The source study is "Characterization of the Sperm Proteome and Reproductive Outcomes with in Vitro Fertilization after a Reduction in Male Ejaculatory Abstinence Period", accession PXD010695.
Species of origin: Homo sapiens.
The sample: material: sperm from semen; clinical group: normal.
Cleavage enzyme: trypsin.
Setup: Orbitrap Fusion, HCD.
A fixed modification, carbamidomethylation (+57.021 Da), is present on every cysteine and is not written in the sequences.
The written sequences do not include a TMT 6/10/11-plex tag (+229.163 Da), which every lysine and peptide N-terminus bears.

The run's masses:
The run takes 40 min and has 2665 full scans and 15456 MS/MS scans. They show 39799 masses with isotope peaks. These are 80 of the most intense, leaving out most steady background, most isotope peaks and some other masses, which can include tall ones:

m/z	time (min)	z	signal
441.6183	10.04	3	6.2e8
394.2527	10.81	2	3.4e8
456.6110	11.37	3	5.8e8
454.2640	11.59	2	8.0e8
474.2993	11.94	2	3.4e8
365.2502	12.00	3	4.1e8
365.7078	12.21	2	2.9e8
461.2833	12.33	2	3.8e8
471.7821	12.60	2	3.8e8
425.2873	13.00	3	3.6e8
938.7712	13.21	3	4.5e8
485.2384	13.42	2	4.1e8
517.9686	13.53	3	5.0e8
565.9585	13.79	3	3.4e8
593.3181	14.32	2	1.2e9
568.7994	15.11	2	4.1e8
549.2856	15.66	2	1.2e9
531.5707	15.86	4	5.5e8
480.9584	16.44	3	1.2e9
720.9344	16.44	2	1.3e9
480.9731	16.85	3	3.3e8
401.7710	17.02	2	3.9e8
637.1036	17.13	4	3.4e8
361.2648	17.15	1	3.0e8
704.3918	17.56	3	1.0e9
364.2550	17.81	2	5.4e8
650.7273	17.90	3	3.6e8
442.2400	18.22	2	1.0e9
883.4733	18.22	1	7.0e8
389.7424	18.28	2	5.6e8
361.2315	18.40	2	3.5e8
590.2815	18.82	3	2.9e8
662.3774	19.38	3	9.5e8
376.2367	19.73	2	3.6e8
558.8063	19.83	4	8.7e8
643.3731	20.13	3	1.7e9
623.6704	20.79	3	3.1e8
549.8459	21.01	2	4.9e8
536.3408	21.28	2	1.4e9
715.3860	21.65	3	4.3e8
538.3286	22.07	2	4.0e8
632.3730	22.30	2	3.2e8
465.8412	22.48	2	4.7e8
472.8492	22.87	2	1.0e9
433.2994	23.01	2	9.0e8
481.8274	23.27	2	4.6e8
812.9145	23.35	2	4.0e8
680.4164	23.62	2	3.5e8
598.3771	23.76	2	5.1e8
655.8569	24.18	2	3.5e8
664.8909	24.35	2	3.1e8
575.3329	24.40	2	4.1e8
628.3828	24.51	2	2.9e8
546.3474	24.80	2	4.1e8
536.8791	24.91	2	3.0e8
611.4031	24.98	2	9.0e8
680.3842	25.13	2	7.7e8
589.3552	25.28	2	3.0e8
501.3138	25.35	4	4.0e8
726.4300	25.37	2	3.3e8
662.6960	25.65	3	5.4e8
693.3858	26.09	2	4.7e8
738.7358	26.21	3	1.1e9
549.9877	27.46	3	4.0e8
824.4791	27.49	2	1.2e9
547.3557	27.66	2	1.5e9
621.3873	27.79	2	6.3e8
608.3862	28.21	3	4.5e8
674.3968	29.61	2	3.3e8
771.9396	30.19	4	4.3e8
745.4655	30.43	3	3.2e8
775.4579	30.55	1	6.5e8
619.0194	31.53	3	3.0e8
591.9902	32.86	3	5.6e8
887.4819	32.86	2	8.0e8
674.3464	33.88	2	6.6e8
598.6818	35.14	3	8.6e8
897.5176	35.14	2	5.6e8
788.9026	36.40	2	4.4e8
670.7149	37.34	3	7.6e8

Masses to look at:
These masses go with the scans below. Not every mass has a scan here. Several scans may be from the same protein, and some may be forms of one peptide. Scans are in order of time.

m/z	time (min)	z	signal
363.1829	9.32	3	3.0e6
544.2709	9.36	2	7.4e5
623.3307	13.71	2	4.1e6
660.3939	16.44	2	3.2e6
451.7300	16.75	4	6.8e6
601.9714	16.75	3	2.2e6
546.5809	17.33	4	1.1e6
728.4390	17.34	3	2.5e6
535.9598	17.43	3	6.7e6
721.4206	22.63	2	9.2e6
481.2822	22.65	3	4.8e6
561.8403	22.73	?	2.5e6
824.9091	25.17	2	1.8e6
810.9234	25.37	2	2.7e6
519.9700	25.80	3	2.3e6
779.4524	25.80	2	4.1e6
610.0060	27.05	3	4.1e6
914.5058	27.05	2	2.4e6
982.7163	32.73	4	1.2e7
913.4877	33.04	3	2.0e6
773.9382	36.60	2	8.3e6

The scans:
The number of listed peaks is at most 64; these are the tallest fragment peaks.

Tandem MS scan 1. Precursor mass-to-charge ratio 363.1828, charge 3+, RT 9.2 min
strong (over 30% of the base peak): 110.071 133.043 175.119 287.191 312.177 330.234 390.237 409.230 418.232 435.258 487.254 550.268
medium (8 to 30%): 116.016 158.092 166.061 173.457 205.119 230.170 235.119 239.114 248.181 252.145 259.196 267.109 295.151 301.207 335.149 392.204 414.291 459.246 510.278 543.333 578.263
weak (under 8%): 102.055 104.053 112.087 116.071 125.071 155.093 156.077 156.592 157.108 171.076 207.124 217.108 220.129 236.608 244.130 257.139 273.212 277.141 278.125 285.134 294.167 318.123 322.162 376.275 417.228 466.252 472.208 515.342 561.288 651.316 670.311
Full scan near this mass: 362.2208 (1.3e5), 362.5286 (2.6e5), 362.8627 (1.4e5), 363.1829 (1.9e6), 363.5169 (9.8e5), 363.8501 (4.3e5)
Proposed peptides:
1) GMCTPHR (0.99)
From: Disintegrin and metalloproteinase domain-containing protein 29 (ADAM29, Q9UKF5)
Peaks accounted for: 175.119 is y1 | 312.177 is y2 | 156.592 is y2++ | 409.230 is y3 | 205.119 is y3++ | 510.278 is y4 | 670.311 is y5 | 287.191 is b1 | 418.232 is b2 | 578.263 is b3 | 157.108 is y1-H2O | 158.092 is y1-NH3 | 294.167 is y2-H2O | 295.151 is y2-NH3 | 392.204 is y3-NH3 | 259.196 is a1 | 390.237 is a2 | 550.268 is a3 | 207.124 is internal PH-CO | 235.119 is internal PH | 104.053 is Imm-M | 110.071 is Imm-H | 112.087 is Imm-R-NH3 | 133.043 is Imm-C(cam) | 230.170 is whole tag

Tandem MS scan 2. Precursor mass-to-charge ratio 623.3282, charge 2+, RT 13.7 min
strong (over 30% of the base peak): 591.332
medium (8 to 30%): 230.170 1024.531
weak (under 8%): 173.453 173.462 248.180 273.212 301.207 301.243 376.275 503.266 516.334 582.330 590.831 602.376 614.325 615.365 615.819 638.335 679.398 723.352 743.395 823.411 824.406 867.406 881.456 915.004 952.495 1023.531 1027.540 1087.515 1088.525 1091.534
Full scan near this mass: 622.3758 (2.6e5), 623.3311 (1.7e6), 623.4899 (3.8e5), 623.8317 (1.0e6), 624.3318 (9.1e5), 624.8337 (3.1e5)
Proposed peptides:
1) ASDYGM(ox)K (0.90)
From: Malectin (MLEC, Q14165)
Peaks accounted for: 376.275 is y1 | 743.395 is y4 | 301.207 is b1 | 503.266 is b3 | 723.352 is b5 | 516.334 is y3-CH4SO | 679.398 is y4-CH4SO | 881.456 is y6-CH4SO | 273.212 is a1 | 591.332 is precursor-CH4SO++ | 614.325 is precursor-H2O++ | 230.170 is whole tag

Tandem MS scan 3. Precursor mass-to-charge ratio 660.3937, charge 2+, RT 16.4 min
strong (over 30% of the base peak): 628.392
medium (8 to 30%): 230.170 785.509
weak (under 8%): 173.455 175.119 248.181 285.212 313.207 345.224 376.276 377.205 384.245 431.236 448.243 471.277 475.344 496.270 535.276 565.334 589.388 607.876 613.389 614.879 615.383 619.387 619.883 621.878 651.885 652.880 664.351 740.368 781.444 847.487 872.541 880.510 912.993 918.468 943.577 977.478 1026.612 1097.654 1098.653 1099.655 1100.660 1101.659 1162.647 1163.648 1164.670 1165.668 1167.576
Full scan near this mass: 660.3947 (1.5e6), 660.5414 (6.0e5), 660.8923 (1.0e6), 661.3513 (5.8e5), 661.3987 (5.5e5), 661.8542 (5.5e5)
Proposed peptides:
1) M(ox)ASPVNVK (0.90)
From: Small membrane A-kinase anchor protein (C2orf88, Q9BSF0)
Peaks accounted for: 376.276 is y1 | 475.344 is y2 | 589.388 is y3 | 785.509 is y5 | 872.541 is y6 | 943.577 is y7 | 377.205 is b1 | 448.243 is b2 | 535.276 is b3 | 384.245 is b2-CH4SO | 471.277 is b3-CH4SO | 781.444 is b6-CH4SO | 880.510 is b7-CH4SO | 628.392 is precursor-CH4SO++ | 651.885 is precursor-NH3++ | 230.170 is whole tag
Apparently also in the isolation window: SSPYPTDVAR [z=2] - 175.119 is y1 | 345.224 is y3 | 664.351 is b4 | 918.468 is y8 | 977.478 is b7

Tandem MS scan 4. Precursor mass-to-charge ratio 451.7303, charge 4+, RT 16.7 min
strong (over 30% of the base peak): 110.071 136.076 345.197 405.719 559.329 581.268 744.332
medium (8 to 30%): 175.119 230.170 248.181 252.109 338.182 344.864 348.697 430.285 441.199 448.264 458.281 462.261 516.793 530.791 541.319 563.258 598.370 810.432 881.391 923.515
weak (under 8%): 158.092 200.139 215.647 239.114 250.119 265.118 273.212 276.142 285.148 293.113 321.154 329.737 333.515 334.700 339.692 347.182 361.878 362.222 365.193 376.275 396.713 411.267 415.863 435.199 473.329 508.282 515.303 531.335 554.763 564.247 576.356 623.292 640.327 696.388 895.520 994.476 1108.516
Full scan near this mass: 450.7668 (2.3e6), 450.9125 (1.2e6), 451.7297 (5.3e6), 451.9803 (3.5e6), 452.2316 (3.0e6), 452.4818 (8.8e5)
Proposed peptides:
1) DITHNIHYENYR (0.99)
From: Septin-12 (SEPTIN12, Q8IYM1)
Peaks accounted for: 175.119 is y1 | 338.182 is y2 | 581.268 is y4 | 744.332 is y5 | 881.391 is y6 | 441.199 is y6++ | 994.476 is y7 | 1108.516 is y8 | 554.763 is y8++ | 623.292 is y9++ | 415.863 is y9+++ | 345.197 is b1 | 458.281 is b2 | 559.329 is b3 | 696.388 is b4 | 348.697 is b4++ | 810.432 is b5 | 405.719 is b5++ | 923.515 is b6 | 462.261 is b6++ | 530.791 is b7++ | 158.092 is y1-NH3 | 321.154 is y2-NH3 | 435.199 is y3-NH3 | 563.258 is y4-H2O | 564.247 is y4-NH3 | 541.319 is b3-H2O | 339.692 is b4-H2O++ | 396.713 is b5-H2O++ | 430.285 is a2 | 531.335 is a3 | 895.520 is a6 | 239.114 is internal TH | 252.109 is internal HN | 265.118 is internal YE-CO | 293.113 is internal YE | 365.193 is internal HNI | 110.071 is Imm-H | 136.076 is Imm-Y | 230.170 is whole tag

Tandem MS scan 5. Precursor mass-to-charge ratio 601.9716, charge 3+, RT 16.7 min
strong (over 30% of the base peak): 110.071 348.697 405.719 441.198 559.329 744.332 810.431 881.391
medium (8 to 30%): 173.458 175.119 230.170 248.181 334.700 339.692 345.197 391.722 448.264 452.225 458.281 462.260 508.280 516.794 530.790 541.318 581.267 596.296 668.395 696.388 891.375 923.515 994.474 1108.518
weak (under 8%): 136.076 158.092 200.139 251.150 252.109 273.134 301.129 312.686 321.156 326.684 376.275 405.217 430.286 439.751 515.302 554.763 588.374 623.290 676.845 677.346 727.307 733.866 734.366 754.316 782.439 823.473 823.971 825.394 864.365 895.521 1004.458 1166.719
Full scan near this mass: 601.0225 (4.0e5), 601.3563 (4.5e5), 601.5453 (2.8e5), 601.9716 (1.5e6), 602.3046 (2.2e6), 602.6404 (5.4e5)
The same neutral mass as scan 4, at another charge and at about the same time. The peaks in common include that scan's y4, y5, y6, y6++, y7, y8, y8++ and y9++.
Proposed peptides:
1) DITHNIHYENYR (0.99)
From: Septin-12 (SEPTIN12, Q8IYM1)
Peaks accounted for: 175.119 is y1 | 452.225 is y3 | 581.267 is y4 | 744.332 is y5 | 881.391 is y6 | 441.198 is y6++ | 994.474 is y7 | 1108.518 is y8 | 554.763 is y8++ | 623.290 is y9++ | 345.197 is b1 | 458.281 is b2 | 559.329 is b3 | 696.388 is b4 | 348.697 is b4++ | 810.431 is b5 | 405.719 is b5++ | 923.515 is b6 | 462.260 is b6++ | 530.790 is b7++ | 676.845 is b9++ | 733.866 is b10++ | 158.092 is y1-NH3 | 321.156 is y2-NH3 | 727.307 is y5-NH3 | 864.365 is y6-NH3 | 541.318 is b3-H2O | 339.692 is b4-H2O++ | 430.286 is a2 | 668.395 is a4 | 782.439 is a5 | 895.521 is a6 | 596.296 is precursor-NH3+++ | 251.150 is internal IH | 252.109 is internal HN | 273.134 is internal HY-CO | 301.129 is internal HY | 110.071 is Imm-H | 136.076 is Imm-Y | 230.170 is whole tag | 677.346 is b9++ 13C | 734.366 is b10++ 13C

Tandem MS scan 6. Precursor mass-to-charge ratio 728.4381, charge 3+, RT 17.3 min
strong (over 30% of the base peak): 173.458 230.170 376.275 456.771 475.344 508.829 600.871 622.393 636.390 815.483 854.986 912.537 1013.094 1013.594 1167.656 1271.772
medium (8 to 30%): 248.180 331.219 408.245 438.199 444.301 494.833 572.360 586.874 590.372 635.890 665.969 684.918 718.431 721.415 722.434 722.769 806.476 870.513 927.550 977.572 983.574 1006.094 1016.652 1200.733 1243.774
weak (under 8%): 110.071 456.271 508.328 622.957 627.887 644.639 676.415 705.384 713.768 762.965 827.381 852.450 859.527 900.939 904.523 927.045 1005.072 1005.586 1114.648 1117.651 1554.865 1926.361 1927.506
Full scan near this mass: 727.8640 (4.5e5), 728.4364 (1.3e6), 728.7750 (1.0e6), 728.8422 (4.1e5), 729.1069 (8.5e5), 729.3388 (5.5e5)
Proposed peptides:
1) TLQSKPSAPPQDVK (0.99)
From: Receptor-type tyrosine-protein phosphatase S (PTPRS, Q13332)
Peaks accounted for: 376.275 is y1 | 475.344 is y2 | 590.372 is y3 | 718.431 is y4 | 815.483 is y5 | 408.245 is y5++ | 912.537 is y6 | 456.771 is y6++ | 983.574 is y7 | 1167.656 is y9 | 762.965 is y10++ | 806.476 is y11++ | 870.513 is y12++ | 927.045 is y13++ | 331.219 is b1 | 444.301 is b2 | 572.360 is b3 | 1016.652 is b5 | 508.829 is b5++ | 1200.733 is b7 | 600.871 is b7++ | 1271.772 is b8 | 636.390 is b8++ | 684.918 is b9++ | 854.986 is b12++ | 904.523 is b13++ | 1243.774 is a8 | 722.434 is precursor-H2O+++ | 722.769 is precursor-NH3+++ | 438.199 is internal PPQD | 230.170 is whole tag

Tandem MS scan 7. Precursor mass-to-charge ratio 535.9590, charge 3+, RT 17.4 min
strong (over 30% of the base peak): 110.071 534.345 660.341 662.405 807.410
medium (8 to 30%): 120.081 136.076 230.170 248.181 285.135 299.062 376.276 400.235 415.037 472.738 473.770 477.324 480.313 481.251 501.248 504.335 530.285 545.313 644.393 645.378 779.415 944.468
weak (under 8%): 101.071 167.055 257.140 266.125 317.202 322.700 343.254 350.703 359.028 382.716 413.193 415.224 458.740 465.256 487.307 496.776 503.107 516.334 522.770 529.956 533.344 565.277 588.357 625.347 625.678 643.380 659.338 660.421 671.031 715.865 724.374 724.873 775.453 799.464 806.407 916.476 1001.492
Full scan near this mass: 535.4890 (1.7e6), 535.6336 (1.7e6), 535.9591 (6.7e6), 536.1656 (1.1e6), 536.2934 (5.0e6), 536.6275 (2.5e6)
Proposed peptides:
1) SIDDFHQGTK (0.99)
From: Dihydropyrimidinase (DPYS, Q14117)
Peaks accounted for: 376.276 is y1 | 477.324 is y2 | 534.345 is y3 | 662.405 is y4 | 799.464 is y5 | 400.235 is y5++ | 473.770 is y6++ | 317.202 is b1 | 545.313 is b3 | 660.341 is b4 | 807.410 is b5 | 944.468 is b6 | 472.738 is b6++ | 565.277 is b8++ | 516.334 is y3-H2O | 644.393 is y4-H2O | 645.378 is y4-NH3 | 322.700 is y4-H2O++ | 465.256 is y6-NH3++ | 522.770 is y7-NH3++ | 779.415 is a5 | 916.476 is a6 | 529.956 is precursor-H2O+++ | 530.285 is precursor-NH3+++ | 257.140 is internal FH-CO | 266.125 is internal HQ | 285.135 is internal FH | 413.193 is internal FHQ | 101.071 is Imm-Q | 110.071 is Imm-H | 120.081 is Imm-F | 230.170 is whole tag

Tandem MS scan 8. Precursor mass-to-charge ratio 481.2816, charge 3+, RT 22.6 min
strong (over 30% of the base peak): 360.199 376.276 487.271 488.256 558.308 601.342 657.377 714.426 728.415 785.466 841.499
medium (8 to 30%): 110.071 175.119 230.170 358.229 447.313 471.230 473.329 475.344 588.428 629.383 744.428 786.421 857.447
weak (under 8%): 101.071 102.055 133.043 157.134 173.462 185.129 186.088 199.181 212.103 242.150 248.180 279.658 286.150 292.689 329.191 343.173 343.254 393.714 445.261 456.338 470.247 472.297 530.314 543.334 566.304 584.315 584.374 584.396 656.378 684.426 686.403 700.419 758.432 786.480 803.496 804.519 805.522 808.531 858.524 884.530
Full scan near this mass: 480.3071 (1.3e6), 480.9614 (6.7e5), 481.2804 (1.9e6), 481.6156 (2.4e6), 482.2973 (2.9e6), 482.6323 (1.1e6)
Proposed peptides:
1) QEAVALLQGQR (0.99)
From: Adapter molecule crk (CRK, P46108)
Peaks accounted for: 175.119 is y1 | 360.199 is y3 | 488.256 is y4 | 601.342 is y5 | 714.426 is y6 | 785.466 is y7 | 884.530 is y8 | 358.229 is b1 | 487.271 is b2 | 558.308 is b3 | 657.377 is b4 | 728.415 is b5 | 841.499 is b6 | 286.150 is y2-NH3 | 343.173 is y3-NH3 | 471.230 is y4-NH3 | 584.315 is y5-NH3 | 470.247 is b2-NH3 | 530.314 is a3 | 629.383 is a4 | 700.419 is a5 | 157.134 is internal AL-CO | 185.129 is internal AL | 186.088 is internal QG | 242.150 is internal LQ | 101.071 is Imm-Q | 102.055 is Imm-E | 230.170 is whole tag

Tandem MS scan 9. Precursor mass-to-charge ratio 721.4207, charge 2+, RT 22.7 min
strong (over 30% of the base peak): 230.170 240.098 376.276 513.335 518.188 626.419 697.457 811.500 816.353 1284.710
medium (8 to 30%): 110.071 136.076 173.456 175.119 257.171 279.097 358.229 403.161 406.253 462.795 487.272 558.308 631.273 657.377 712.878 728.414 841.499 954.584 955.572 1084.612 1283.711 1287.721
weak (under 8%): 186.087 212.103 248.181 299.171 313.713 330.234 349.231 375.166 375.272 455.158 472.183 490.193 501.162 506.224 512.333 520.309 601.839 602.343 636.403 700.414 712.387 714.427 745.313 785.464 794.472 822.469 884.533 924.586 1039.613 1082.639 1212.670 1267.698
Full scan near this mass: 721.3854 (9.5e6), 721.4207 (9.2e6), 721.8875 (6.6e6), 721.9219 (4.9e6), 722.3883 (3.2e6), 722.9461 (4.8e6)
Same neutral mass as scan 8, in a different charge state and at about the same time. Shared peaks include scan 8's b3, b4, b5, b6, y1, y6, y7 and y8.
Proposed peptides:
1) QEAVALLQGQR (0.99)
From: Adapter molecule crk (CRK, P46108)
Peaks accounted for: 175.119 is y1 | 714.427 is y6 | 785.464 is y7 | 884.533 is y8 | 955.572 is y9 | 1084.612 is y10 | 358.229 is b1 | 487.272 is b2 | 558.308 is b3 | 657.377 is b4 | 728.414 is b5 | 841.499 is b6 | 954.584 is b7 | 1082.639 is b8 | 330.234 is a1 | 230.170 is whole tag

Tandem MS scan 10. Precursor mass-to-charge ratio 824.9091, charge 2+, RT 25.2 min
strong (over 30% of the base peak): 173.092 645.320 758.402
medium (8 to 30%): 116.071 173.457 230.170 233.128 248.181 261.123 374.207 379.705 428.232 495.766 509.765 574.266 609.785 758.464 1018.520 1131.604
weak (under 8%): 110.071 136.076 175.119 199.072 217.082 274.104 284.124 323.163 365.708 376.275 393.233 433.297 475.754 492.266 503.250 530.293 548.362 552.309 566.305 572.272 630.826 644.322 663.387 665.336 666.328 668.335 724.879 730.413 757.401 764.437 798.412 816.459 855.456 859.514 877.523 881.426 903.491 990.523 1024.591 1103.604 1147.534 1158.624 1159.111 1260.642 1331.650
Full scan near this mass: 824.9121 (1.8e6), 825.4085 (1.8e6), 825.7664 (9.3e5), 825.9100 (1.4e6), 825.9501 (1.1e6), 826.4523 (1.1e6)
Proposed peptides:
1) YHDIPYIESEGP (0.99)
From: Small membrane A-kinase anchor protein (C2orf88, Q9BSF0)
Peaks accounted for: 116.071 is y1 | 173.092 is y2 | 393.233 is b1 | 530.293 is b2 | 645.320 is b3 | 758.402 is b4 | 855.456 is b5 | 1018.520 is b6 | 509.765 is b6++ | 1131.604 is b7 | 566.305 is b7++ | 1260.642 is b8 | 630.826 is b8++ | 284.124 is y3-H2O | 665.336 is b9-H2O++ | 730.413 is a4 | 990.523 is a6 | 1103.604 is a7 | 199.072 is internal ES-H2O | 217.082 is internal ES | 233.128 is internal PY-CO | 261.123 is internal PY | 274.104 is internal SEG | 374.207 is internal IPY | 503.250 is internal PYIE | 110.071 is Imm-H | 136.076 is Imm-Y | 230.170 is whole tag

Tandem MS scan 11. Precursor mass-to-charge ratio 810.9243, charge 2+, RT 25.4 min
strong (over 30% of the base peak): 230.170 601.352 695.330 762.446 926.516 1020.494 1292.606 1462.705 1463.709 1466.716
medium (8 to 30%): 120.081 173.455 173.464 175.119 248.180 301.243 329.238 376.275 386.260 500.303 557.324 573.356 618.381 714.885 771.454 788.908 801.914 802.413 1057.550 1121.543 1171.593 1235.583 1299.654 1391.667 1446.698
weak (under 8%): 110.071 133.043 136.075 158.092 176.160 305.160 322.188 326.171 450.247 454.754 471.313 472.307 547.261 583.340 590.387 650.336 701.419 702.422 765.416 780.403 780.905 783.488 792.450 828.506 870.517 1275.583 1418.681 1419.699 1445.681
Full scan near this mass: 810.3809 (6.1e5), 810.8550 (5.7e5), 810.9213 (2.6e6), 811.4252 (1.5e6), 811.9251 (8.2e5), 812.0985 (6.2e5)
Proposed peptides:
1) VGNTPLDMNQFR (0.99)
From: Peroxisomal carnitine O-octanoyltransferase (CROT, Q9UKG9)
Peaks accounted for: 175.119 is y1 | 322.188 is y2 | 450.247 is y3 | 695.330 is y5 | 1020.494 is y8 | 1121.543 is y9 | 1235.583 is y10 | 1292.606 is y11 | 329.238 is b1 | 386.260 is b2 | 500.303 is b3 | 601.352 is b4 | 926.516 is b7 | 1057.550 is b8 | 1171.593 is b9 | 1299.654 is b10 | 158.092 is y1-NH3 | 305.160 is y2-NH3 | 547.261 is y4-NH3 | 1275.583 is y11-NH3 | 583.340 is b4-H2O | 301.243 is a1 | 472.307 is a3 | 573.356 is a4 | 801.914 is precursor-H2O++ | 802.413 is precursor-NH3++ | 326.171 is internal PLD | 120.081 is Imm-F | 230.170 is whole tag

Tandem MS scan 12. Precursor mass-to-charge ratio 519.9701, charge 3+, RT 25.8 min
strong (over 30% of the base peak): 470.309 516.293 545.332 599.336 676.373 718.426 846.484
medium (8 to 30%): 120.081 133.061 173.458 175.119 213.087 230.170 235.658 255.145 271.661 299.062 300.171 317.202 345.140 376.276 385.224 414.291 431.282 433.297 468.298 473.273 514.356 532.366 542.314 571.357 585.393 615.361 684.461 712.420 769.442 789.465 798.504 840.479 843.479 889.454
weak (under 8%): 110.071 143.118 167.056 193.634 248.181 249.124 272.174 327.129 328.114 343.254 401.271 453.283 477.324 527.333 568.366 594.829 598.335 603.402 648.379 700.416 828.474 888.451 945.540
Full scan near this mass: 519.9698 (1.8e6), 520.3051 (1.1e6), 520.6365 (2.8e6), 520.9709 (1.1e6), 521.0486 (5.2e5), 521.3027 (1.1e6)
Proposed peptides:
1) SPQGLGAFTPVVR (0.99)
From: Receptor-type tyrosine-protein phosphatase S (PTPRS, Q13332)
Peaks accounted for: 175.119 is y1 | 470.309 is y4 | 235.658 is y4++ | 571.357 is y5 | 718.426 is y6 | 789.465 is y7 | 846.484 is y8 | 317.202 is b1 | 542.314 is b3 | 599.336 is b4 | 712.420 is b5 | 769.442 is b6 | 840.479 is b7 | 453.283 is y4-NH3 | 700.416 is y6-H2O | 828.474 is y8-H2O | 249.124 is internal FT | 120.081 is Imm-F | 230.170 is whole tag

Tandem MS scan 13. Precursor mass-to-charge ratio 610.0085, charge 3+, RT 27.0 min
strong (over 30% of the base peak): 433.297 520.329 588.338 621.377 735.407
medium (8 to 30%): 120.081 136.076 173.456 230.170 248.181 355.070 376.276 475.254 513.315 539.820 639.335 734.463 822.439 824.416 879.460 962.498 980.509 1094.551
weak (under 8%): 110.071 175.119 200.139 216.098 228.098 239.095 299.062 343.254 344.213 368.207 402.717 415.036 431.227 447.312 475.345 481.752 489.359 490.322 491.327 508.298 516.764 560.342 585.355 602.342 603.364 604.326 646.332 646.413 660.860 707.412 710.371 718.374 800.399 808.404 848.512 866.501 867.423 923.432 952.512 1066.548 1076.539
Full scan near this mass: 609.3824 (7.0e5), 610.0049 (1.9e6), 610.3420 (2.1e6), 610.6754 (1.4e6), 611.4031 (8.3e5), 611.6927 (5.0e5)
Proposed peptides:
1) NMLFSGTNITSGK (0.99)
From: Sarcoplasmic/endoplasmic reticulum calcium ATPase 3 (ATP2A3, Q93084)
Peaks accounted for: 376.276 is y1 | 433.297 is y2 | 520.329 is y3 | 621.377 is y4 | 734.463 is y5 | 848.512 is y6 | 344.213 is b1 | 475.254 is b2 | 588.338 is b3 | 735.407 is b4 | 822.439 is b5 | 879.460 is b6 | 980.509 is b7 | 1094.551 is b8 | 603.364 is y4-H2O | 718.374 is b4-NH3 | 962.498 is b7-H2O | 1076.539 is b8-H2O | 560.342 is a3 | 707.412 is a4 | 952.512 is a7 | 604.326 is precursor-NH3+++ | 216.098 is internal TN | 120.081 is Imm-F | 230.170 is whole tag

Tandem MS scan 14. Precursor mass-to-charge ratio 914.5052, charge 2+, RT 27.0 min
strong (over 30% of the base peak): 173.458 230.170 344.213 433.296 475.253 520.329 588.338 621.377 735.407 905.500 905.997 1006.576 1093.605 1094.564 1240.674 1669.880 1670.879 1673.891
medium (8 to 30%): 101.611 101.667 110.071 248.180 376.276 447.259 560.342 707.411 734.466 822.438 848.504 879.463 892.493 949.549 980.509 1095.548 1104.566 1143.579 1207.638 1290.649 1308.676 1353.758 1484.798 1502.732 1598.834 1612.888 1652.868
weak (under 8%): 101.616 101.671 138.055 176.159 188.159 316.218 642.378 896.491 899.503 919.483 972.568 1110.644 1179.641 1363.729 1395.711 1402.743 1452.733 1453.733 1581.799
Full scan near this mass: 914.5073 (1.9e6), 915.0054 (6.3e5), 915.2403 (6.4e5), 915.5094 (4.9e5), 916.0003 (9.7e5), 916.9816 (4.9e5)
The same neutral mass as scan 13, at another charge and at about the same time. The peaks in common include scan 13's b6, b7, y1, y2, y3, y4, y5 and y6.
Proposed peptides:
1) NMLFSGTNITSGK (0.99)
From: Sarcoplasmic/endoplasmic reticulum calcium ATPase 3 (ATP2A3, Q93084)
Peaks accounted for: 376.276 is y1 | 433.296 is y2 | 520.329 is y3 | 621.377 is y4 | 734.466 is y5 | 848.504 is y6 | 949.549 is y7 | 1006.576 is y8 | 1093.605 is y9 | 1240.674 is y10 | 1353.758 is y11 | 1484.798 is y12 | 344.213 is b1 | 475.253 is b2 | 588.338 is b3 | 735.407 is b4 | 822.438 is b5 | 879.463 is b6 | 980.509 is b7 | 1207.638 is b9 | 1308.676 is b10 | 1395.711 is b11 | 1452.733 is b12 | 316.218 is a1 | 447.259 is a2 | 560.342 is a3 | 707.411 is a4 | 1179.641 is a9 | 905.500 is precursor-H2O++ | 905.997 is precursor-NH3++ | 230.170 is whole tag | 1453.733 is b12 13C

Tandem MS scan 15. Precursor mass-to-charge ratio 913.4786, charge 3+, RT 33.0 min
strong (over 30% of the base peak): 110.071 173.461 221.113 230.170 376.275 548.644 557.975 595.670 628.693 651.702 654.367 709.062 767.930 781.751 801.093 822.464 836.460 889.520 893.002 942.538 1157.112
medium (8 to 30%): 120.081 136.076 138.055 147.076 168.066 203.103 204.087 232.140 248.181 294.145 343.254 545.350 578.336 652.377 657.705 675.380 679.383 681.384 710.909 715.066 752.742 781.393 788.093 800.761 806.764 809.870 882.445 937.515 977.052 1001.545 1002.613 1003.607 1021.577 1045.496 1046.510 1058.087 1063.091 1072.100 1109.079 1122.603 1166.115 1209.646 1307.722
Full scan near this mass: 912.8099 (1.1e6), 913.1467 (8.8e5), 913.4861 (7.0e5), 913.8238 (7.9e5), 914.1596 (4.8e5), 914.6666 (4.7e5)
Proposed peptides:
1) MCFITYSTDGQTVLPLTSDK isolated at M+3 (0.90)
From: Anthrax toxin receptor-like (ANTXRL, A6NF34)
Peaks accounted for: 376.275 is y1 | 578.336 is y3 | 679.383 is y4 | 889.520 is y6 | 1002.613 is y7 | 781.393 is b4 | 882.445 is b5 | 1045.496 is b6 | 120.081 is Imm-F | 136.076 is Imm-Y | 230.170 is whole tag

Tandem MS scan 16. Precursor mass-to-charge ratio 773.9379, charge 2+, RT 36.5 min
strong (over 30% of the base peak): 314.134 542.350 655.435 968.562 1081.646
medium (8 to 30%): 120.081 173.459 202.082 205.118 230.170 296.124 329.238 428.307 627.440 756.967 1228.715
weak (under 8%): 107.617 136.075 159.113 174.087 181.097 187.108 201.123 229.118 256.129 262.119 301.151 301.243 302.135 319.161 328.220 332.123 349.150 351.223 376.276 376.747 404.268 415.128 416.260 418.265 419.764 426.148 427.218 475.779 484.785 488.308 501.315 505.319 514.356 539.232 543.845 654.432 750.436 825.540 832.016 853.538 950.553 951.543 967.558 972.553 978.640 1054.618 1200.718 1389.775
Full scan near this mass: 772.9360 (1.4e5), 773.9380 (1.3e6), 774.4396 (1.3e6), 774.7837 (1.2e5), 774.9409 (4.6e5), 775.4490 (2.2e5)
Proposed peptides: unidentified

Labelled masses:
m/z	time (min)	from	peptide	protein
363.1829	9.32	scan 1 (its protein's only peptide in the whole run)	GMCTPHR	ADAM29 (rests on one peptide)
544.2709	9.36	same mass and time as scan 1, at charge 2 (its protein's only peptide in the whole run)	GMCTPHR	ADAM29 (rests on one peptide)
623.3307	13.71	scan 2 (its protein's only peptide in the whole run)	ASDYGM(ox)K	MLEC (rests on one peptide)
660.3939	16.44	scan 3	M(ox)ASPVNVK	C2orf88
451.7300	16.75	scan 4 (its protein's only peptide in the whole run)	DITHNIHYENYR	SEPTIN12 (rests on one peptide)
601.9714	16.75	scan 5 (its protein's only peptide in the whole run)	DITHNIHYENYR	SEPTIN12 (rests on one peptide)
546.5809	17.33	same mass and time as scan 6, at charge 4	TLQSKPSAPPQDVK	PTPRS
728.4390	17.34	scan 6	TLQSKPSAPPQDVK	PTPRS
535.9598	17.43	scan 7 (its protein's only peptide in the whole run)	SIDDFHQGTK	DPYS (rests on one peptide)
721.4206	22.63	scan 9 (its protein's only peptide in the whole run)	QEAVALLQGQR	CRK (rests on one peptide)
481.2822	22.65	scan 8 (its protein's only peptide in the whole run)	QEAVALLQGQR	CRK (rests on one peptide)
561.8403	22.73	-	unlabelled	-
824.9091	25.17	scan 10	YHDIPYIESEGP	C2orf88
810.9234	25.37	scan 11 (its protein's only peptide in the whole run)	VGNTPLDMNQFR	CROT (rests on one peptide)
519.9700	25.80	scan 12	SPQGLGAFTPVVR	PTPRS
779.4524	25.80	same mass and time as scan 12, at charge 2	SPQGLGAFTPVVR	PTPRS
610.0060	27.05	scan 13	NMLFSGTNITSGK	ATP2A3
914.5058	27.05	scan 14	NMLFSGTNITSGK	ATP2A3
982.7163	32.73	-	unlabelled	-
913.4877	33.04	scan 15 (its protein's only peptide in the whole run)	MCFITYSTDGQTVLPLTSDK isolated at M+3	ANTXRL (rests on one peptide)
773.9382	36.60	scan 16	unlabelled	-

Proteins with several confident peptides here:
- Scans 3 and 10: 2 peptides of Small membrane A-kinase anchor protein (C2orf88, Q9BSF0). These scans cover residues 38-45 and 84-95 of its 95 residues.
- Scans 6 and 12: 2 peptides of Receptor-type tyrosine-protein phosphatase S (PTPRS, Q13332). These scans cover residues 598-610 and 613-626 of its 1948 residues.